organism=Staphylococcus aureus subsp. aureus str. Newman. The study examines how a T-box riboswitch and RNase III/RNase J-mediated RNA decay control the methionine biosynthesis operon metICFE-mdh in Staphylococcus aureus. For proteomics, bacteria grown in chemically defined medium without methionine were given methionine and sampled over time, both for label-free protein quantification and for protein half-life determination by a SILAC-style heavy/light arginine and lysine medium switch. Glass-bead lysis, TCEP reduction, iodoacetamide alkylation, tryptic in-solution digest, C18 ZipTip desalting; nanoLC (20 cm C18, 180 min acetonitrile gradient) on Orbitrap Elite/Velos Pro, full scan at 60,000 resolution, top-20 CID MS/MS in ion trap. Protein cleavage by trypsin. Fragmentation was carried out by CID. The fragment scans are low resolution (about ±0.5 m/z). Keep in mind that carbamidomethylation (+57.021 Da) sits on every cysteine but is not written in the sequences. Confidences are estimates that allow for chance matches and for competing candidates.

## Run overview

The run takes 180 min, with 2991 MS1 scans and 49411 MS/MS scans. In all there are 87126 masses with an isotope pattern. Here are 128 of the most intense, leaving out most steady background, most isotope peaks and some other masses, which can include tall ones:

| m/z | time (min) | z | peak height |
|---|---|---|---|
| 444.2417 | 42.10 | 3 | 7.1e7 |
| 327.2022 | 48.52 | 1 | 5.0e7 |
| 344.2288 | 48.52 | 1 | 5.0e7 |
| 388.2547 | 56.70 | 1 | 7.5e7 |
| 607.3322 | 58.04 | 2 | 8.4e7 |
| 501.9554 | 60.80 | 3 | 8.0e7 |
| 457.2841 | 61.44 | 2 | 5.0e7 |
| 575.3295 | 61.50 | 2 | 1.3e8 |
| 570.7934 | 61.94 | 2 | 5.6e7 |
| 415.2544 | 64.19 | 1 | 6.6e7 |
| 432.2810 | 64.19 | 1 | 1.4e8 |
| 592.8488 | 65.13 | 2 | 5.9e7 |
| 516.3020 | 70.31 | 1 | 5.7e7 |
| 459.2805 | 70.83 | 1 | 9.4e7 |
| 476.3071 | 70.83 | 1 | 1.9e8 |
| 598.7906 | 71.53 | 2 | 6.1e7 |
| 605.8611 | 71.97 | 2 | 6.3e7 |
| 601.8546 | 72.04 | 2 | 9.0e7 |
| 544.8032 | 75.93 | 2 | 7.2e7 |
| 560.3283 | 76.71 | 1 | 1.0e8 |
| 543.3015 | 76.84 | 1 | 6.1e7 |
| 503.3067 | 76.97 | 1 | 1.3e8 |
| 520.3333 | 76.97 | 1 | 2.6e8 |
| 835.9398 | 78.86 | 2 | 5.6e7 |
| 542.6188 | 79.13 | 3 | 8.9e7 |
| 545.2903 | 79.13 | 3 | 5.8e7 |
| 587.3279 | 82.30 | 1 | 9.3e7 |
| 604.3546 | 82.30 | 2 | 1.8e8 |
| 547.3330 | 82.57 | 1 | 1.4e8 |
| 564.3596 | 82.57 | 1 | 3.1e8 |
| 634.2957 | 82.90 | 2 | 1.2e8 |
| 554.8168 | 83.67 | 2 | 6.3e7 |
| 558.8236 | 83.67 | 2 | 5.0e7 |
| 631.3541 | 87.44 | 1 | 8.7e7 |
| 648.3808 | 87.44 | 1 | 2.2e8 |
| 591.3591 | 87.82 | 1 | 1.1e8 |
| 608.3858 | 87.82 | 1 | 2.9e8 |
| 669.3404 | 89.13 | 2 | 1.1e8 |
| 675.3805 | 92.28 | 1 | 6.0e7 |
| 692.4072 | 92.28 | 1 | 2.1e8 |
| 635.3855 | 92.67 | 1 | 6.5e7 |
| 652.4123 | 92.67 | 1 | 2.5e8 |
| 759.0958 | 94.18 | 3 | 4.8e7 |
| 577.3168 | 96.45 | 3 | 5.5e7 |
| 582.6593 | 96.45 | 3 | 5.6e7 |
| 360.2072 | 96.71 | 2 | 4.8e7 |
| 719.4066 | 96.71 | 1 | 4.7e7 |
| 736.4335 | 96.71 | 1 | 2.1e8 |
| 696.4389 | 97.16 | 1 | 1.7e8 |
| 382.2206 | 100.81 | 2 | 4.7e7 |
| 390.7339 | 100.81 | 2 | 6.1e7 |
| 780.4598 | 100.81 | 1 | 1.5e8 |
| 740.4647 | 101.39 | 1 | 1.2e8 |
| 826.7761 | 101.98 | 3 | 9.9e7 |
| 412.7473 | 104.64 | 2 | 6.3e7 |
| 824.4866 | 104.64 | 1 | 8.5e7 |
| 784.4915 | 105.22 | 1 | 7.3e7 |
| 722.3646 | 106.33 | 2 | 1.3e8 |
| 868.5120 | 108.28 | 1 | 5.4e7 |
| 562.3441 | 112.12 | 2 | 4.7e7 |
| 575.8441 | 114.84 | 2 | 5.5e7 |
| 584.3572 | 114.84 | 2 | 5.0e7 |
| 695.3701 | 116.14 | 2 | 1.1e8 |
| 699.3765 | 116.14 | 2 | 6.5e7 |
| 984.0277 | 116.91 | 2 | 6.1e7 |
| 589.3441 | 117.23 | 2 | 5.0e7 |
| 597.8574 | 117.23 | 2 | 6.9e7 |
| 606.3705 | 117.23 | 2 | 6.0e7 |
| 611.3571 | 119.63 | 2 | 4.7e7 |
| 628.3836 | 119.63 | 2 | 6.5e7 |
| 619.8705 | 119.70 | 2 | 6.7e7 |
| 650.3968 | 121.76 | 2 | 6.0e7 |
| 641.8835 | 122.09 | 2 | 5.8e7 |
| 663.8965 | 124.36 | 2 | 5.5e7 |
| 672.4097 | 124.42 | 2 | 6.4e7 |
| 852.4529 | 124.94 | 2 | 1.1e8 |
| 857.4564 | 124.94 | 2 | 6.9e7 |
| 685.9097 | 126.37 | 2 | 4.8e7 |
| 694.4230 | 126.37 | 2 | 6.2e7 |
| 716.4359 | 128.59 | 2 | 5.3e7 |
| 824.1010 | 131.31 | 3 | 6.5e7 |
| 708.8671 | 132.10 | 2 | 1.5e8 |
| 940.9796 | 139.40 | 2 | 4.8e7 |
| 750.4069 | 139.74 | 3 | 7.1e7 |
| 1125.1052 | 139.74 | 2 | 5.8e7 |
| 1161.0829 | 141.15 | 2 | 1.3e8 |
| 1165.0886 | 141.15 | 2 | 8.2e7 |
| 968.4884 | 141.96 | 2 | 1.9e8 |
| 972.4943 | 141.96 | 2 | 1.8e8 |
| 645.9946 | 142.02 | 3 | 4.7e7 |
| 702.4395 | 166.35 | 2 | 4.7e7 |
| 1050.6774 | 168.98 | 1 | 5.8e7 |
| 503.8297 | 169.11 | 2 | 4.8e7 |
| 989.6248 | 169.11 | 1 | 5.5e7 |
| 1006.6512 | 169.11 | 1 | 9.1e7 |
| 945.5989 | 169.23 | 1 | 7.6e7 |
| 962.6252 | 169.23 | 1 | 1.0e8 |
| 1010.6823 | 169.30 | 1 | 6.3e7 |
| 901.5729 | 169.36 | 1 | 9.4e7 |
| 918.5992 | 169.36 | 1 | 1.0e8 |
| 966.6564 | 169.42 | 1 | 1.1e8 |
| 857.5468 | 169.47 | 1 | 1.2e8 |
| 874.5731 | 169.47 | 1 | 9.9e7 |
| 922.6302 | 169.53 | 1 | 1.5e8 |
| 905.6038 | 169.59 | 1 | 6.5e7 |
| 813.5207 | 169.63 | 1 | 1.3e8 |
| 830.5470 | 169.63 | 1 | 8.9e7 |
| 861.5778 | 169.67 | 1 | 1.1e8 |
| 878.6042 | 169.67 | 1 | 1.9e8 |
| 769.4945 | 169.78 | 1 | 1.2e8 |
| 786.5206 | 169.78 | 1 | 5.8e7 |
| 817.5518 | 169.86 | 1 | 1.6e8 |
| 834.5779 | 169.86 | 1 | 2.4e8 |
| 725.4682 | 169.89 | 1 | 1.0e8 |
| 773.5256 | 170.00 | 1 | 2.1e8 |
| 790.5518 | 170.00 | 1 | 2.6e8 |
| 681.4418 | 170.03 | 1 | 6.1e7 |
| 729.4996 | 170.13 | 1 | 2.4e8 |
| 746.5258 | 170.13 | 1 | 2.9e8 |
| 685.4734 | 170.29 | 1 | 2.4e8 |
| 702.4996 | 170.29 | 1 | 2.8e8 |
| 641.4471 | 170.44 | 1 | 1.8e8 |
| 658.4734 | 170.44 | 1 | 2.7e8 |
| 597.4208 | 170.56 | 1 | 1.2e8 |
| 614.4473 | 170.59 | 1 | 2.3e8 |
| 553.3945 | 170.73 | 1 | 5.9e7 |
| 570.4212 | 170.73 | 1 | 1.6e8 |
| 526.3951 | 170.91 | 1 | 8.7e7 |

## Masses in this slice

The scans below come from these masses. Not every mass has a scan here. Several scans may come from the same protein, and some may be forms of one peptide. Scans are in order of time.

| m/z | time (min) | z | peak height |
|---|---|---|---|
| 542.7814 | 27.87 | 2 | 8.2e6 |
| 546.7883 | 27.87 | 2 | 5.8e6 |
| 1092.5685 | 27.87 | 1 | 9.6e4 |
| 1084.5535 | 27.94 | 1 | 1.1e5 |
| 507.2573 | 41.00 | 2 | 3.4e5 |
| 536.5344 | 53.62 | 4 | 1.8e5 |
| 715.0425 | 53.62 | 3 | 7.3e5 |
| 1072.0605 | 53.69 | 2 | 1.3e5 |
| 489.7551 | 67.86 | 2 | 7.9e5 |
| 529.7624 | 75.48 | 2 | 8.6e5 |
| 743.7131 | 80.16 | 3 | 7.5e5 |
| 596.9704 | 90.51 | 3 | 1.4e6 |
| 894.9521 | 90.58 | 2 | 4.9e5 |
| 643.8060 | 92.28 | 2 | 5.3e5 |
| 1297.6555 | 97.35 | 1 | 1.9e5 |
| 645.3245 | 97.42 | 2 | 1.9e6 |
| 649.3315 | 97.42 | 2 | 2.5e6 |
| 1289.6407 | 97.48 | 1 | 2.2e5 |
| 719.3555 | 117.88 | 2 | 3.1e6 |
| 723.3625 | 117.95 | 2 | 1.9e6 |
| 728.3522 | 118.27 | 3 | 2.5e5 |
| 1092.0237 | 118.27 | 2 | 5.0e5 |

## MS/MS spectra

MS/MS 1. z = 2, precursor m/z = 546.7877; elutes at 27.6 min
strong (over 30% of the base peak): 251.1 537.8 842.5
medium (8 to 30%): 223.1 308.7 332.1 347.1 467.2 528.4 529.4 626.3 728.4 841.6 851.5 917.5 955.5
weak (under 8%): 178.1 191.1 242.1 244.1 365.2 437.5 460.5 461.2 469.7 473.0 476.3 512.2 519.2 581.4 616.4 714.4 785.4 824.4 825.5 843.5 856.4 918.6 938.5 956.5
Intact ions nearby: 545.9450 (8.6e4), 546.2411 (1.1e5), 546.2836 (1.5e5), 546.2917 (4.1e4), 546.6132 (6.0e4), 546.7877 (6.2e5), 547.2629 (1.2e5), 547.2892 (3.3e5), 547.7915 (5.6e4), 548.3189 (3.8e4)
Fragment ions:
242.1  y2
467.2  y4
581.4  y5
728.4  y6
842.5  y7
955.5  y8
251.1  b2
365.2  b3
512.2  b4
626.3  b5
851.5  b7
824.4  y7-H2O
825.5  y7-NH3
347.1  b3-H2O
223.1  a2
537.8  p-H2O 2+
843.5  y7 iso1
956.5  y8 iso1
Peptide call: HLNFNPQSK[+8.0142] [99%]

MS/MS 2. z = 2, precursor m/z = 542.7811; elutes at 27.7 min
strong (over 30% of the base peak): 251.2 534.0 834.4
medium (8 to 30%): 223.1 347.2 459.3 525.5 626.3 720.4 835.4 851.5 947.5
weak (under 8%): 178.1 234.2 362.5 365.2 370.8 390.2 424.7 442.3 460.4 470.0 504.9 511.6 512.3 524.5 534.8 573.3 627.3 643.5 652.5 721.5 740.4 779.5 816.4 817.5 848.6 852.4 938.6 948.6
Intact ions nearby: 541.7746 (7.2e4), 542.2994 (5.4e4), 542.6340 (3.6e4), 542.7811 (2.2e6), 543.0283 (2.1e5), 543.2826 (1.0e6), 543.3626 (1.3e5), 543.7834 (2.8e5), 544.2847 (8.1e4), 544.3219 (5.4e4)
Against scan 1, the neutral mass is about 8.01 Da lighter. The peaks in common include scan 1's b2, b3, b4, b5 and b7. Shifted by that mass: that scan's y2 to 234.2, y4 to 459.3, y5 to 573.3, y6 to 720.4, y7 to 834.4.
Fragment ions:
234.2  y2
459.3  y4
573.3  y5
720.4  y6
834.4  y7
947.5  y8
251.2  b2
365.2  b3
512.3  b4
626.3  b5
851.5  b7
938.6  b8
442.3  y4-NH3
816.4  y7-H2O
817.5  y7-NH3
347.2  b3-H2O
223.1  a2
534.0  p-H2O 2+
460.4  y4 iso1
627.3  b5 iso1
721.5  y6 iso1
835.4  y7 iso1
852.4  b7 iso1
948.6  y8 iso1
Peptide call: HLNFNPQSK [99%]

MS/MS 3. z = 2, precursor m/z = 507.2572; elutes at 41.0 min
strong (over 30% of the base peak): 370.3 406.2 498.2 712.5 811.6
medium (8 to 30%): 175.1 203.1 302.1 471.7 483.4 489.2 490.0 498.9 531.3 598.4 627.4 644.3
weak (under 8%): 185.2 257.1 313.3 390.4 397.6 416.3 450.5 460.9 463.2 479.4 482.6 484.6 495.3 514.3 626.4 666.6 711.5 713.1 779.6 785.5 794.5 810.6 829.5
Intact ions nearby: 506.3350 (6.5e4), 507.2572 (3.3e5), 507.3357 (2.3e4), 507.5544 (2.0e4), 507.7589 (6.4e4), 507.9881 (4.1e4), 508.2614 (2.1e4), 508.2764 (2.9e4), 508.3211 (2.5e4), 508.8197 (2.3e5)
Fragment ions:
313.3  y2
370.3  y3
483.4  y4
598.4  y5
712.5  y6
811.6  y7
406.2  y7 2+
471.7  y8 2+
203.1  b2
302.1  b3
416.3  b4
531.3  b5
644.3  b6
829.5  b8
794.5  y7-NH3
514.3  b5-NH3
626.4  b6-H2O
627.4  b6-NH3
175.1  a2
498.2  p-H2O 2+
484.6  y4 iso1
Peptide call: AMVNDLGQR[+10.0083] [99%]

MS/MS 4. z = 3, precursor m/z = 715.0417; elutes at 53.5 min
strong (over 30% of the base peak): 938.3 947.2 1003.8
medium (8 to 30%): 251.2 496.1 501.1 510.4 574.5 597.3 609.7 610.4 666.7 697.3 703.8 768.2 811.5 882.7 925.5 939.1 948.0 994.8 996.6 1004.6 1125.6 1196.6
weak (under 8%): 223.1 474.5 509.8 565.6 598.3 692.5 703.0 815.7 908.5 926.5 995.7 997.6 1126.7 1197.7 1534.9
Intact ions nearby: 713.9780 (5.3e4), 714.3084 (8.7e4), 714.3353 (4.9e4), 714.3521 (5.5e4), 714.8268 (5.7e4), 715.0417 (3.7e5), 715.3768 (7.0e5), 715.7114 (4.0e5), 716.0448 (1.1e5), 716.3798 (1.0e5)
Fragment ions:
496.1  y4
597.3  y5
811.5  y7
925.5  y8
996.6  y9
1125.6  y10
1196.6  y11
1534.9  y14
768.2  y14 2+
882.7  y16 2+
947.2  y17 2+
1003.8  y18 2+
251.2  b2
474.5  b8 2+
509.8  b9 2+
574.5  b10 2+
609.7  b11 2+
666.7  b12 2+
692.5  y6-H2O
908.5  y8-NH3
938.3  y17-H2O 2+
501.1  b9-H2O 2+
565.6  b10-H2O 2+
815.7  b15-H2O 2+
223.1  a2
598.3  y5 iso1
926.5  y8 iso1
997.6  y9 iso1
1126.7  y10 iso1
1197.7  y11 iso1
Peptide call: HIETKPQLAEANTLTYGTR [99%]

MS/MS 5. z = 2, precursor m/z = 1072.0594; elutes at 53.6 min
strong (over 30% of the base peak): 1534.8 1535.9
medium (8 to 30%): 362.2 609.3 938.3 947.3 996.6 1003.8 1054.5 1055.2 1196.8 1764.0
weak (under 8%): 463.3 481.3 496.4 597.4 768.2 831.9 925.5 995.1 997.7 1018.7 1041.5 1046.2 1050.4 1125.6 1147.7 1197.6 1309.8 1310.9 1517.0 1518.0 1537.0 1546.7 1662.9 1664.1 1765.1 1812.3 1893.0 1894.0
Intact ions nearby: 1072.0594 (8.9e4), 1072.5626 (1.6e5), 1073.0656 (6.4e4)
Same neutral mass as scan 4, at another charge and at about the same time. Shared peaks include scan 4's y8, y9, y10, y11, y14, y14 2+, y17 2+ and y18 2+.
Fragment ions:
496.4  y4
597.4  y5
925.5  y8
996.6  y9
1125.6  y10
1196.8  y11
1309.8  y12
1534.8  y14
768.2  y14 2+
1662.9  y15
831.9  y15 2+
1764.0  y16
1893.0  y17
947.3  y17 2+
1003.8  y18 2+
481.3  b4
609.3  b5
1018.7  b9
1147.7  b10
1518.0  y14-NH3
938.3  y17-H2O 2+
362.2  b3-H2O
463.3  b4-H2O
997.7  y9 iso1
1197.6  y11 iso1
1310.9  y12 iso1
1535.9  y14 iso1
1664.1  y15 iso1
1765.1  y16 iso1
Peptide call: HIETKPQLAEANTLTYGTR [99%]

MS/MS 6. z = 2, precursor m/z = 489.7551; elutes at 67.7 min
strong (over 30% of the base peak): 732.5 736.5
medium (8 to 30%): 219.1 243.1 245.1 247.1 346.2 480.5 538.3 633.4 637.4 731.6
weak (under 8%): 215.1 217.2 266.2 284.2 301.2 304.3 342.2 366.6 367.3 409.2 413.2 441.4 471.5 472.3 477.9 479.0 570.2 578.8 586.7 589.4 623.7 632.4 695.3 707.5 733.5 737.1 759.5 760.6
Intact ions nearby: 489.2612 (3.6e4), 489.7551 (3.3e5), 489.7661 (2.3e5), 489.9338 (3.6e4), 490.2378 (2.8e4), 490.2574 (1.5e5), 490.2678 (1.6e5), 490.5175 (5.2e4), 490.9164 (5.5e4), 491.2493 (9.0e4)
Fragment ions:
284.2  y2
633.4  y5
732.5  y6
247.1  b2
346.2  b3
695.3  b6
266.2  y2-H2O
219.1  a2
480.5  p-H2O 2+
733.5  y6 iso1
Peptide call: FVVFSDEK[+8.0142] [95%]

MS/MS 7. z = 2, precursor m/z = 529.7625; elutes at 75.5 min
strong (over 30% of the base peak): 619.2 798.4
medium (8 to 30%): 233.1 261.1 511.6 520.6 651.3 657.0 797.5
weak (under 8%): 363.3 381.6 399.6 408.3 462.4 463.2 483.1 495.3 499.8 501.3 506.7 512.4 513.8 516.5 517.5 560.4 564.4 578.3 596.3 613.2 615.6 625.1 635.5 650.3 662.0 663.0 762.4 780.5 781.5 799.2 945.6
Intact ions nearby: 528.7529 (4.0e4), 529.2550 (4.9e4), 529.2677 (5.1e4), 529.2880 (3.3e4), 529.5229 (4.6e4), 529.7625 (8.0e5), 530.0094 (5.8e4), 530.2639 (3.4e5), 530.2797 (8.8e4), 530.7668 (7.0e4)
Fragment ions:
463.2  y3
564.4  y4
651.3  y5
798.4  y6
945.6  y7
261.1  b2
408.3  b3
495.3  b4
596.3  b5
780.5  y6-H2O
578.3  b5-H2O
233.1  a2
520.6  p-H2O 2+
781.5  y6-H2O iso1
Peptide call: IFFSTYDR[+10.0083] [99%]

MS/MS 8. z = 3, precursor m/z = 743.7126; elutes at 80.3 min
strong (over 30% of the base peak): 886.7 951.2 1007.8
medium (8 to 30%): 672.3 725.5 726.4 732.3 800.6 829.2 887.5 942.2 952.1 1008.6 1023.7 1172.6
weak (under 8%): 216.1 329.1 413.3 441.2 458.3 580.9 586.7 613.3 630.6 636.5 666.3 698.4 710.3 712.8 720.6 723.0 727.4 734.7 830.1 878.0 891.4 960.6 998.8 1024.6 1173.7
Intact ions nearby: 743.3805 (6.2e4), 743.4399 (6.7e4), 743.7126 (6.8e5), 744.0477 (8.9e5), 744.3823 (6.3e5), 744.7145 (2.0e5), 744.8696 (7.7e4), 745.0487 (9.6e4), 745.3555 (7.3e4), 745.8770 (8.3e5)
Fragment ions:
1023.7  y10
580.9  y11 2+
800.6  y15 2+
829.2  y16 2+
886.7  y17 2+
951.2  y18 2+
1007.8  y19 2+
710.3  y20 3+
216.1  b2
329.1  b3
458.3  b4
441.2  b4-NH3
613.3  b6-NH3
720.6  b14-H2O 2+
672.3  y19 3+ or b13-H2O 2+
1024.6  y10 iso1
Peptide call: TNLEN[+0.9840]GNPEVHPGPTLLNVGR [80%] or none of these [20%]

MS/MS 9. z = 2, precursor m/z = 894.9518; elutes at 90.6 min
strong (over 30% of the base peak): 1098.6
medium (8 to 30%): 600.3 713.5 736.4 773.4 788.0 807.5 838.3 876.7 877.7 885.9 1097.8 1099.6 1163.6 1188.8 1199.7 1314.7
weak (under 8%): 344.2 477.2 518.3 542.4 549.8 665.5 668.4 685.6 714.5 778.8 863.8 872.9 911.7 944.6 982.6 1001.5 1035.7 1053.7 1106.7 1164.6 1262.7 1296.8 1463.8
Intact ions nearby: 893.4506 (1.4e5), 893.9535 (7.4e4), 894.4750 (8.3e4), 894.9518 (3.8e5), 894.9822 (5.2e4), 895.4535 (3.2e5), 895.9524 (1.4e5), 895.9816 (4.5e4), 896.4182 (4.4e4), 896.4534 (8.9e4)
Fragment ions:
518.3  y4
665.5  y5
736.4  y6
807.5  y7
944.6  y8
1001.5  y9
1098.6  y10
549.8  y10 2+
1199.7  y11
600.3  y11 2+
1314.7  y12
788.0  y14 2+
838.3  y15 2+
982.6  b9
1053.7  b10
344.2  b3-H2O
1035.7  b10-H2O
1106.7  b11-H2O
885.9  p-H2O 2+
1099.6  y10 iso1
Peptide call: ITFLDTPGHAAFTTMR[+10.0083] [99%]

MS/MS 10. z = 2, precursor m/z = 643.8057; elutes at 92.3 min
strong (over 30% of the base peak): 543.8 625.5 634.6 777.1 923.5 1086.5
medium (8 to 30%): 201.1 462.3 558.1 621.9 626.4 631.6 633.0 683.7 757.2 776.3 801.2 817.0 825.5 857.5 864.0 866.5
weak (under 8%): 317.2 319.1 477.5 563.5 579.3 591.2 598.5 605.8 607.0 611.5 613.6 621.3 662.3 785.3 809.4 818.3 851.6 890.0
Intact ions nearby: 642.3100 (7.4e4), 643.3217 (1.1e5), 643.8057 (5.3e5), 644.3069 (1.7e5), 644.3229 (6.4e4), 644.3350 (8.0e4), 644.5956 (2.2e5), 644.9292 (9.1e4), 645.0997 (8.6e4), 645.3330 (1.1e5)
Fragment ions:
462.3  y3
591.2  y4
662.3  y5
809.4  y6
866.5  y7
923.5  y8
1086.5  y9
543.8  y9 2+
201.1  b2
625.5  b6
825.5  b8
634.6  p-H2O 2+
626.4  b6 iso1
Peptide call: SIYGGFAEWEK [99%]

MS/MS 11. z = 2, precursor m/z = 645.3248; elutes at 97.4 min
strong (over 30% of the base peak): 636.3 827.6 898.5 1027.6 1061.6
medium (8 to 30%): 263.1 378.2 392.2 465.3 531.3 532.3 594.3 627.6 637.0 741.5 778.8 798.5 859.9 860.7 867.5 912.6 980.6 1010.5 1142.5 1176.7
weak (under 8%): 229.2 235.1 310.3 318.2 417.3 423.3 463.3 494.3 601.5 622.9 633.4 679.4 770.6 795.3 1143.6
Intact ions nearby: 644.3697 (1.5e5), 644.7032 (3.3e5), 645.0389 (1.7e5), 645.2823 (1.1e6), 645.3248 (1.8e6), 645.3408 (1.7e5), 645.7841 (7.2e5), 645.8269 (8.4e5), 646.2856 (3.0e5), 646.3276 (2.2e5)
Fragment ions:
310.3  y2
423.3  y3
494.3  y4
770.6  y6
827.6  y7
898.5  y8
1061.6  y9
531.3  y9 2+
1176.7  y10
229.2  b2
392.2  b3
463.3  b4
867.5  b8
980.6  b9
1143.6  b10
636.3  p-H2O 2+
Peptide call: IDYAGEFALYK [99%]

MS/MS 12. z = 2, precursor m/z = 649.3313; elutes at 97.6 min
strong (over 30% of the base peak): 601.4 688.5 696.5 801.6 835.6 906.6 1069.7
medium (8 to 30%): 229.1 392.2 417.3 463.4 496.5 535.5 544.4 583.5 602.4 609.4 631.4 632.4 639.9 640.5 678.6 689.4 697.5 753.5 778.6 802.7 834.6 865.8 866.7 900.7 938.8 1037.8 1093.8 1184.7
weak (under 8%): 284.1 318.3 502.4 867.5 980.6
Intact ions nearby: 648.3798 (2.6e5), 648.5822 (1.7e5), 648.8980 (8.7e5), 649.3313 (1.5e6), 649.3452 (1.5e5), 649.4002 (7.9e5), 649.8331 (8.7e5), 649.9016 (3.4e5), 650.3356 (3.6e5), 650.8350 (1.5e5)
Compared with scan 11, this peptide measures about 8.01 Da heavier. The peaks in common include scan 11's b3, b4, b8 and b9. Moved by the same mass: scan 11's y2 to 318.3, y6 to 778.6, y7 to 835.6, y8 to 906.6, y9 to 1069.7.
Fragment ions:
318.3  y2
778.6  y6
835.6  y7
906.6  y8
1069.7  y9
535.5  y9 2+
1184.7  y10
392.2  b3
463.4  b4
867.5  b8
980.6  b9
632.4  y5-NH3
631.4  b6-H2O or y5-H2O
640.5  p-H2O 2+
Peptide call: IDYAGEFALYK[+8.0142] [99%]

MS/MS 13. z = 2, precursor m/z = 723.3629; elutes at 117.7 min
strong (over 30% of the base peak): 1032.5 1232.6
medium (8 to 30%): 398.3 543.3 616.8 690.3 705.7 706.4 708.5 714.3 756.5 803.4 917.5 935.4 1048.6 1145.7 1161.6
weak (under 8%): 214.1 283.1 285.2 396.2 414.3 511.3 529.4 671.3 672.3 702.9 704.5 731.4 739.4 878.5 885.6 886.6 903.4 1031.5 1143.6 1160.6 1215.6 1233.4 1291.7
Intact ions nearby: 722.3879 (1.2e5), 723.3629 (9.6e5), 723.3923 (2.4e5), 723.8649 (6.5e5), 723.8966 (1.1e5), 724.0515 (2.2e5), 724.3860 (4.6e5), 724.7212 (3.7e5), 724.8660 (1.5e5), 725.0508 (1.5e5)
Fragment ions:
543.3  y4
690.3  y5
803.4  y6
917.5  y7
1032.5  y8
1145.7  y9
1232.6  y10
616.8  y10 2+
214.1  b2
529.4  b5
756.5  b7
903.4  b8
1160.6  b10
1291.7  b11
1215.6  y10-NH3
283.1  b3-H2O
511.3  b5-H2O
739.4  b7-NH3
886.6  b8-NH3
1143.6  b10-NH3
714.3  p-H2O 2+
1233.4  y10 iso1
Peptide call: NVSLDNLFEQMK[+8.0142] [99%]

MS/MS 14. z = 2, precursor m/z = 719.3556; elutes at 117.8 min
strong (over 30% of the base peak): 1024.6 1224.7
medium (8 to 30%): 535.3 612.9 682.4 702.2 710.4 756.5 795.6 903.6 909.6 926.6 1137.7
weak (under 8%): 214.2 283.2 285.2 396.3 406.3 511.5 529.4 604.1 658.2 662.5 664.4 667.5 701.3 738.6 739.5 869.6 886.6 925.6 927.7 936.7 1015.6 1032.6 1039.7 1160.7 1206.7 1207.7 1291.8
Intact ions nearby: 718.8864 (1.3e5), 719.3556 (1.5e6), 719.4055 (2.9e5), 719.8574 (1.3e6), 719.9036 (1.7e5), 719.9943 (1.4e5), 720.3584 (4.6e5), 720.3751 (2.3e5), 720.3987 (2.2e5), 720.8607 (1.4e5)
Compared with scan 13, the neutral mass is about 8.01 Da lighter. Shared peaks include scan 13's b2, b5, b7, b8, b10 and b11. Shifted by that mass: that scan's y4 to 535.3, y5 to 682.4, y6 to 795.6, y7 to 909.6, y8 to 1024.6.
Fragment ions:
406.3  y3
535.3  y4
682.4  y5
795.6  y6
909.6  y7
1024.6  y8
1137.7  y9
1224.7  y10
612.9  y10 2+
662.5  y11 2+
214.2  b2
529.4  b5
756.5  b7
903.6  b8
1032.6  b9
1160.7  b10
1291.8  b11
664.4  y5-H2O
1206.7  y10-H2O
1207.7  y10-NH3
283.2  b3-H2O
396.3  b4-H2O
511.5  b5-H2O
738.6  b7-H2O
739.5  b7-NH3
886.6  b8-NH3
1015.6  b9-NH3
710.4  p-H2O 2+
Peptide call: NVSLDNLFEQMK [99%]

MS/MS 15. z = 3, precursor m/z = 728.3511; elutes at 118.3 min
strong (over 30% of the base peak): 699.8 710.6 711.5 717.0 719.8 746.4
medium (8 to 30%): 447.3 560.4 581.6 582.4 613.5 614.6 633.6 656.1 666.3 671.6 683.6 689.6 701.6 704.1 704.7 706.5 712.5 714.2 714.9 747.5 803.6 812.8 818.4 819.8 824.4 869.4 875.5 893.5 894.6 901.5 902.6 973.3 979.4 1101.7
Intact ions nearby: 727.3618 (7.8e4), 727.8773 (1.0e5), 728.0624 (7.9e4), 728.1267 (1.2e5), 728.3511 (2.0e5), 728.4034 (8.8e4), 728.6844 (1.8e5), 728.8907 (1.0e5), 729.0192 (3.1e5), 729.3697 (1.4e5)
Fragment ions:
447.3  y4
560.4  y5
746.4  y6
893.5  y7
683.6  y11 2+
818.4  b7
719.8  b12 2+
875.5  y7-H2O
901.5  b8-H2O
710.6  b12-H2O 2+
747.5  y6 iso1
Peptide call: VTFNDQLTQDQFWLNGEK [90%]

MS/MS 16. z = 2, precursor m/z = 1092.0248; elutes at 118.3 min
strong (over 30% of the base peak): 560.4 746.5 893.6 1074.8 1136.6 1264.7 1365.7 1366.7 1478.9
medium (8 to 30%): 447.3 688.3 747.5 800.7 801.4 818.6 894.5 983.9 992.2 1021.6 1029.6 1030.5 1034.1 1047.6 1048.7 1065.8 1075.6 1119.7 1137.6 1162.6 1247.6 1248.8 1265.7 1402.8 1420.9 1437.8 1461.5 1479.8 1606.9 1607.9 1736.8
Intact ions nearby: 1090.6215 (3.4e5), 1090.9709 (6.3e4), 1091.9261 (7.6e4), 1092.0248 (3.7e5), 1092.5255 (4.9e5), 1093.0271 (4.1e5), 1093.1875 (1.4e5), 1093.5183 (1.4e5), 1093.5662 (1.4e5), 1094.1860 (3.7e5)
Same neutral mass as scan 15, at another charge and at about the same time. The peaks in common include scan 15's b7, y4, y5, y6 and y7.
Fragment ions:
447.3  y4
560.4  y5
746.5  y6
893.6  y7
1021.6  y8
1136.6  y9
1264.7  y10
1365.7  y11
1478.9  y12
1606.9  y13
992.2  y16 2+
818.6  b7
1047.6  b9
1162.6  b10
1437.8  b12
1736.8  b14
1119.7  y9-NH3
1247.6  y10-NH3
688.3  b6-NH3
1029.6  b9-H2O
1030.5  b9-NH3
747.5  y6 iso1
894.5  y7 iso1
1048.7  b9 iso1
1137.6  y9 iso1
1265.7  y10 iso1
1366.7  y11 iso1
1479.8  y12 iso1
1607.9  y13 iso1
Peptide call: VTFNDQLTQDQFWLNGEK [99%]

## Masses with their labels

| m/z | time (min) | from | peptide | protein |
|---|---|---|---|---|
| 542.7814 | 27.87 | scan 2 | HLNFNPQSK | tkt |
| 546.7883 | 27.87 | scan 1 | HLNFNPQSK[+8.0142] | tkt |
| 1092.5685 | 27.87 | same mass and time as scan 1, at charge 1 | HLNFNPQSK[+8.0142] | tkt |
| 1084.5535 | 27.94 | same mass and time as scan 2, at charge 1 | HLNFNPQSK | tkt |
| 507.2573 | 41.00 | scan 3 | AMVNDLGQR[+10.0083] | infB |
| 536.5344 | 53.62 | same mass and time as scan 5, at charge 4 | HIETKPQLAEANTLTYGTR | 6-phosphogluconate dehydrogenase, decarboxylating (A0A0H3KID5) |
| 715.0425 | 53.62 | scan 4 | HIETKPQLAEANTLTYGTR | 6-phosphogluconate dehydrogenase, decarboxylating (A0A0H3KID5) |
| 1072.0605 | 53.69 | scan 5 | HIETKPQLAEANTLTYGTR | 6-phosphogluconate dehydrogenase, decarboxylating (A0A0H3KID5) |
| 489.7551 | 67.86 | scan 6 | FVVFSDEK[+8.0142] | infB |
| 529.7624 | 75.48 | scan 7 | IFFSTYDR[+10.0083] | 6-phosphogluconate dehydrogenase, decarboxylating (A0A0H3KID5) |
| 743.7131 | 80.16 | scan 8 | TNLEN[+0.9840]GNPEVHPGPTLLNVGR (uncertain) | 6-phosphogluconate dehydrogenase, decarboxylating (A0A0H3KID5), if the peptide is right |
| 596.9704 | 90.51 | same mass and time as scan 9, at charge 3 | ITFLDTPGHAAFTTMR[+10.0083] | infB |
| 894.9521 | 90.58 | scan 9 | ITFLDTPGHAAFTTMR[+10.0083] | infB |
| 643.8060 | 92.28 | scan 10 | SIYGGFAEWEK | mvaD |
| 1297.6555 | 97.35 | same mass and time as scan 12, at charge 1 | IDYAGEFALYK[+8.0142] | 6-phosphogluconate dehydrogenase, decarboxylating (A0A0H3KID5) |
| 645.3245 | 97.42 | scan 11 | IDYAGEFALYK | 6-phosphogluconate dehydrogenase, decarboxylating (A0A0H3KID5) |
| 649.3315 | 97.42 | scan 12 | IDYAGEFALYK[+8.0142] | 6-phosphogluconate dehydrogenase, decarboxylating (A0A0H3KID5) |
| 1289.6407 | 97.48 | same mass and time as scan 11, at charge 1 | IDYAGEFALYK | 6-phosphogluconate dehydrogenase, decarboxylating (A0A0H3KID5) |
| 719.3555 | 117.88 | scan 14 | NVSLDNLFEQMK | infB |
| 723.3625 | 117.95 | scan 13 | NVSLDNLFEQMK[+8.0142] | infB |
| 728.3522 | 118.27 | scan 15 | VTFNDQLTQDQFWLNGEK | mvaD |
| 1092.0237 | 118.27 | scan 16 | VTFNDQLTQDQFWLNGEK | mvaD |

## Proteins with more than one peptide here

- Scans 3, 6, 9, 13 and 14: 4 peptides of Translation initiation factor IF-2 (infB, A6QGG8). These scans cover residues 258-273, 426-434, 459-466 and 489-500 of its 705 residues.
- Scans 4, 5, 7, 11 and 12: 3 peptides of 6-phosphogluconate dehydrogenase, decarboxylating (NWMN_2201, A0A0H3KID5). These scans cover residues 124-142, 159-166 and 213-223 of its 360 residues. Scan 8 may belong here too.
- Scans 10, 15 and 16: 2 peptides of diphosphomevalonate decarboxylase (mvaD, A0A0H3K6I2). These scans cover residues 47-64 and 145-155 of its 327 residues.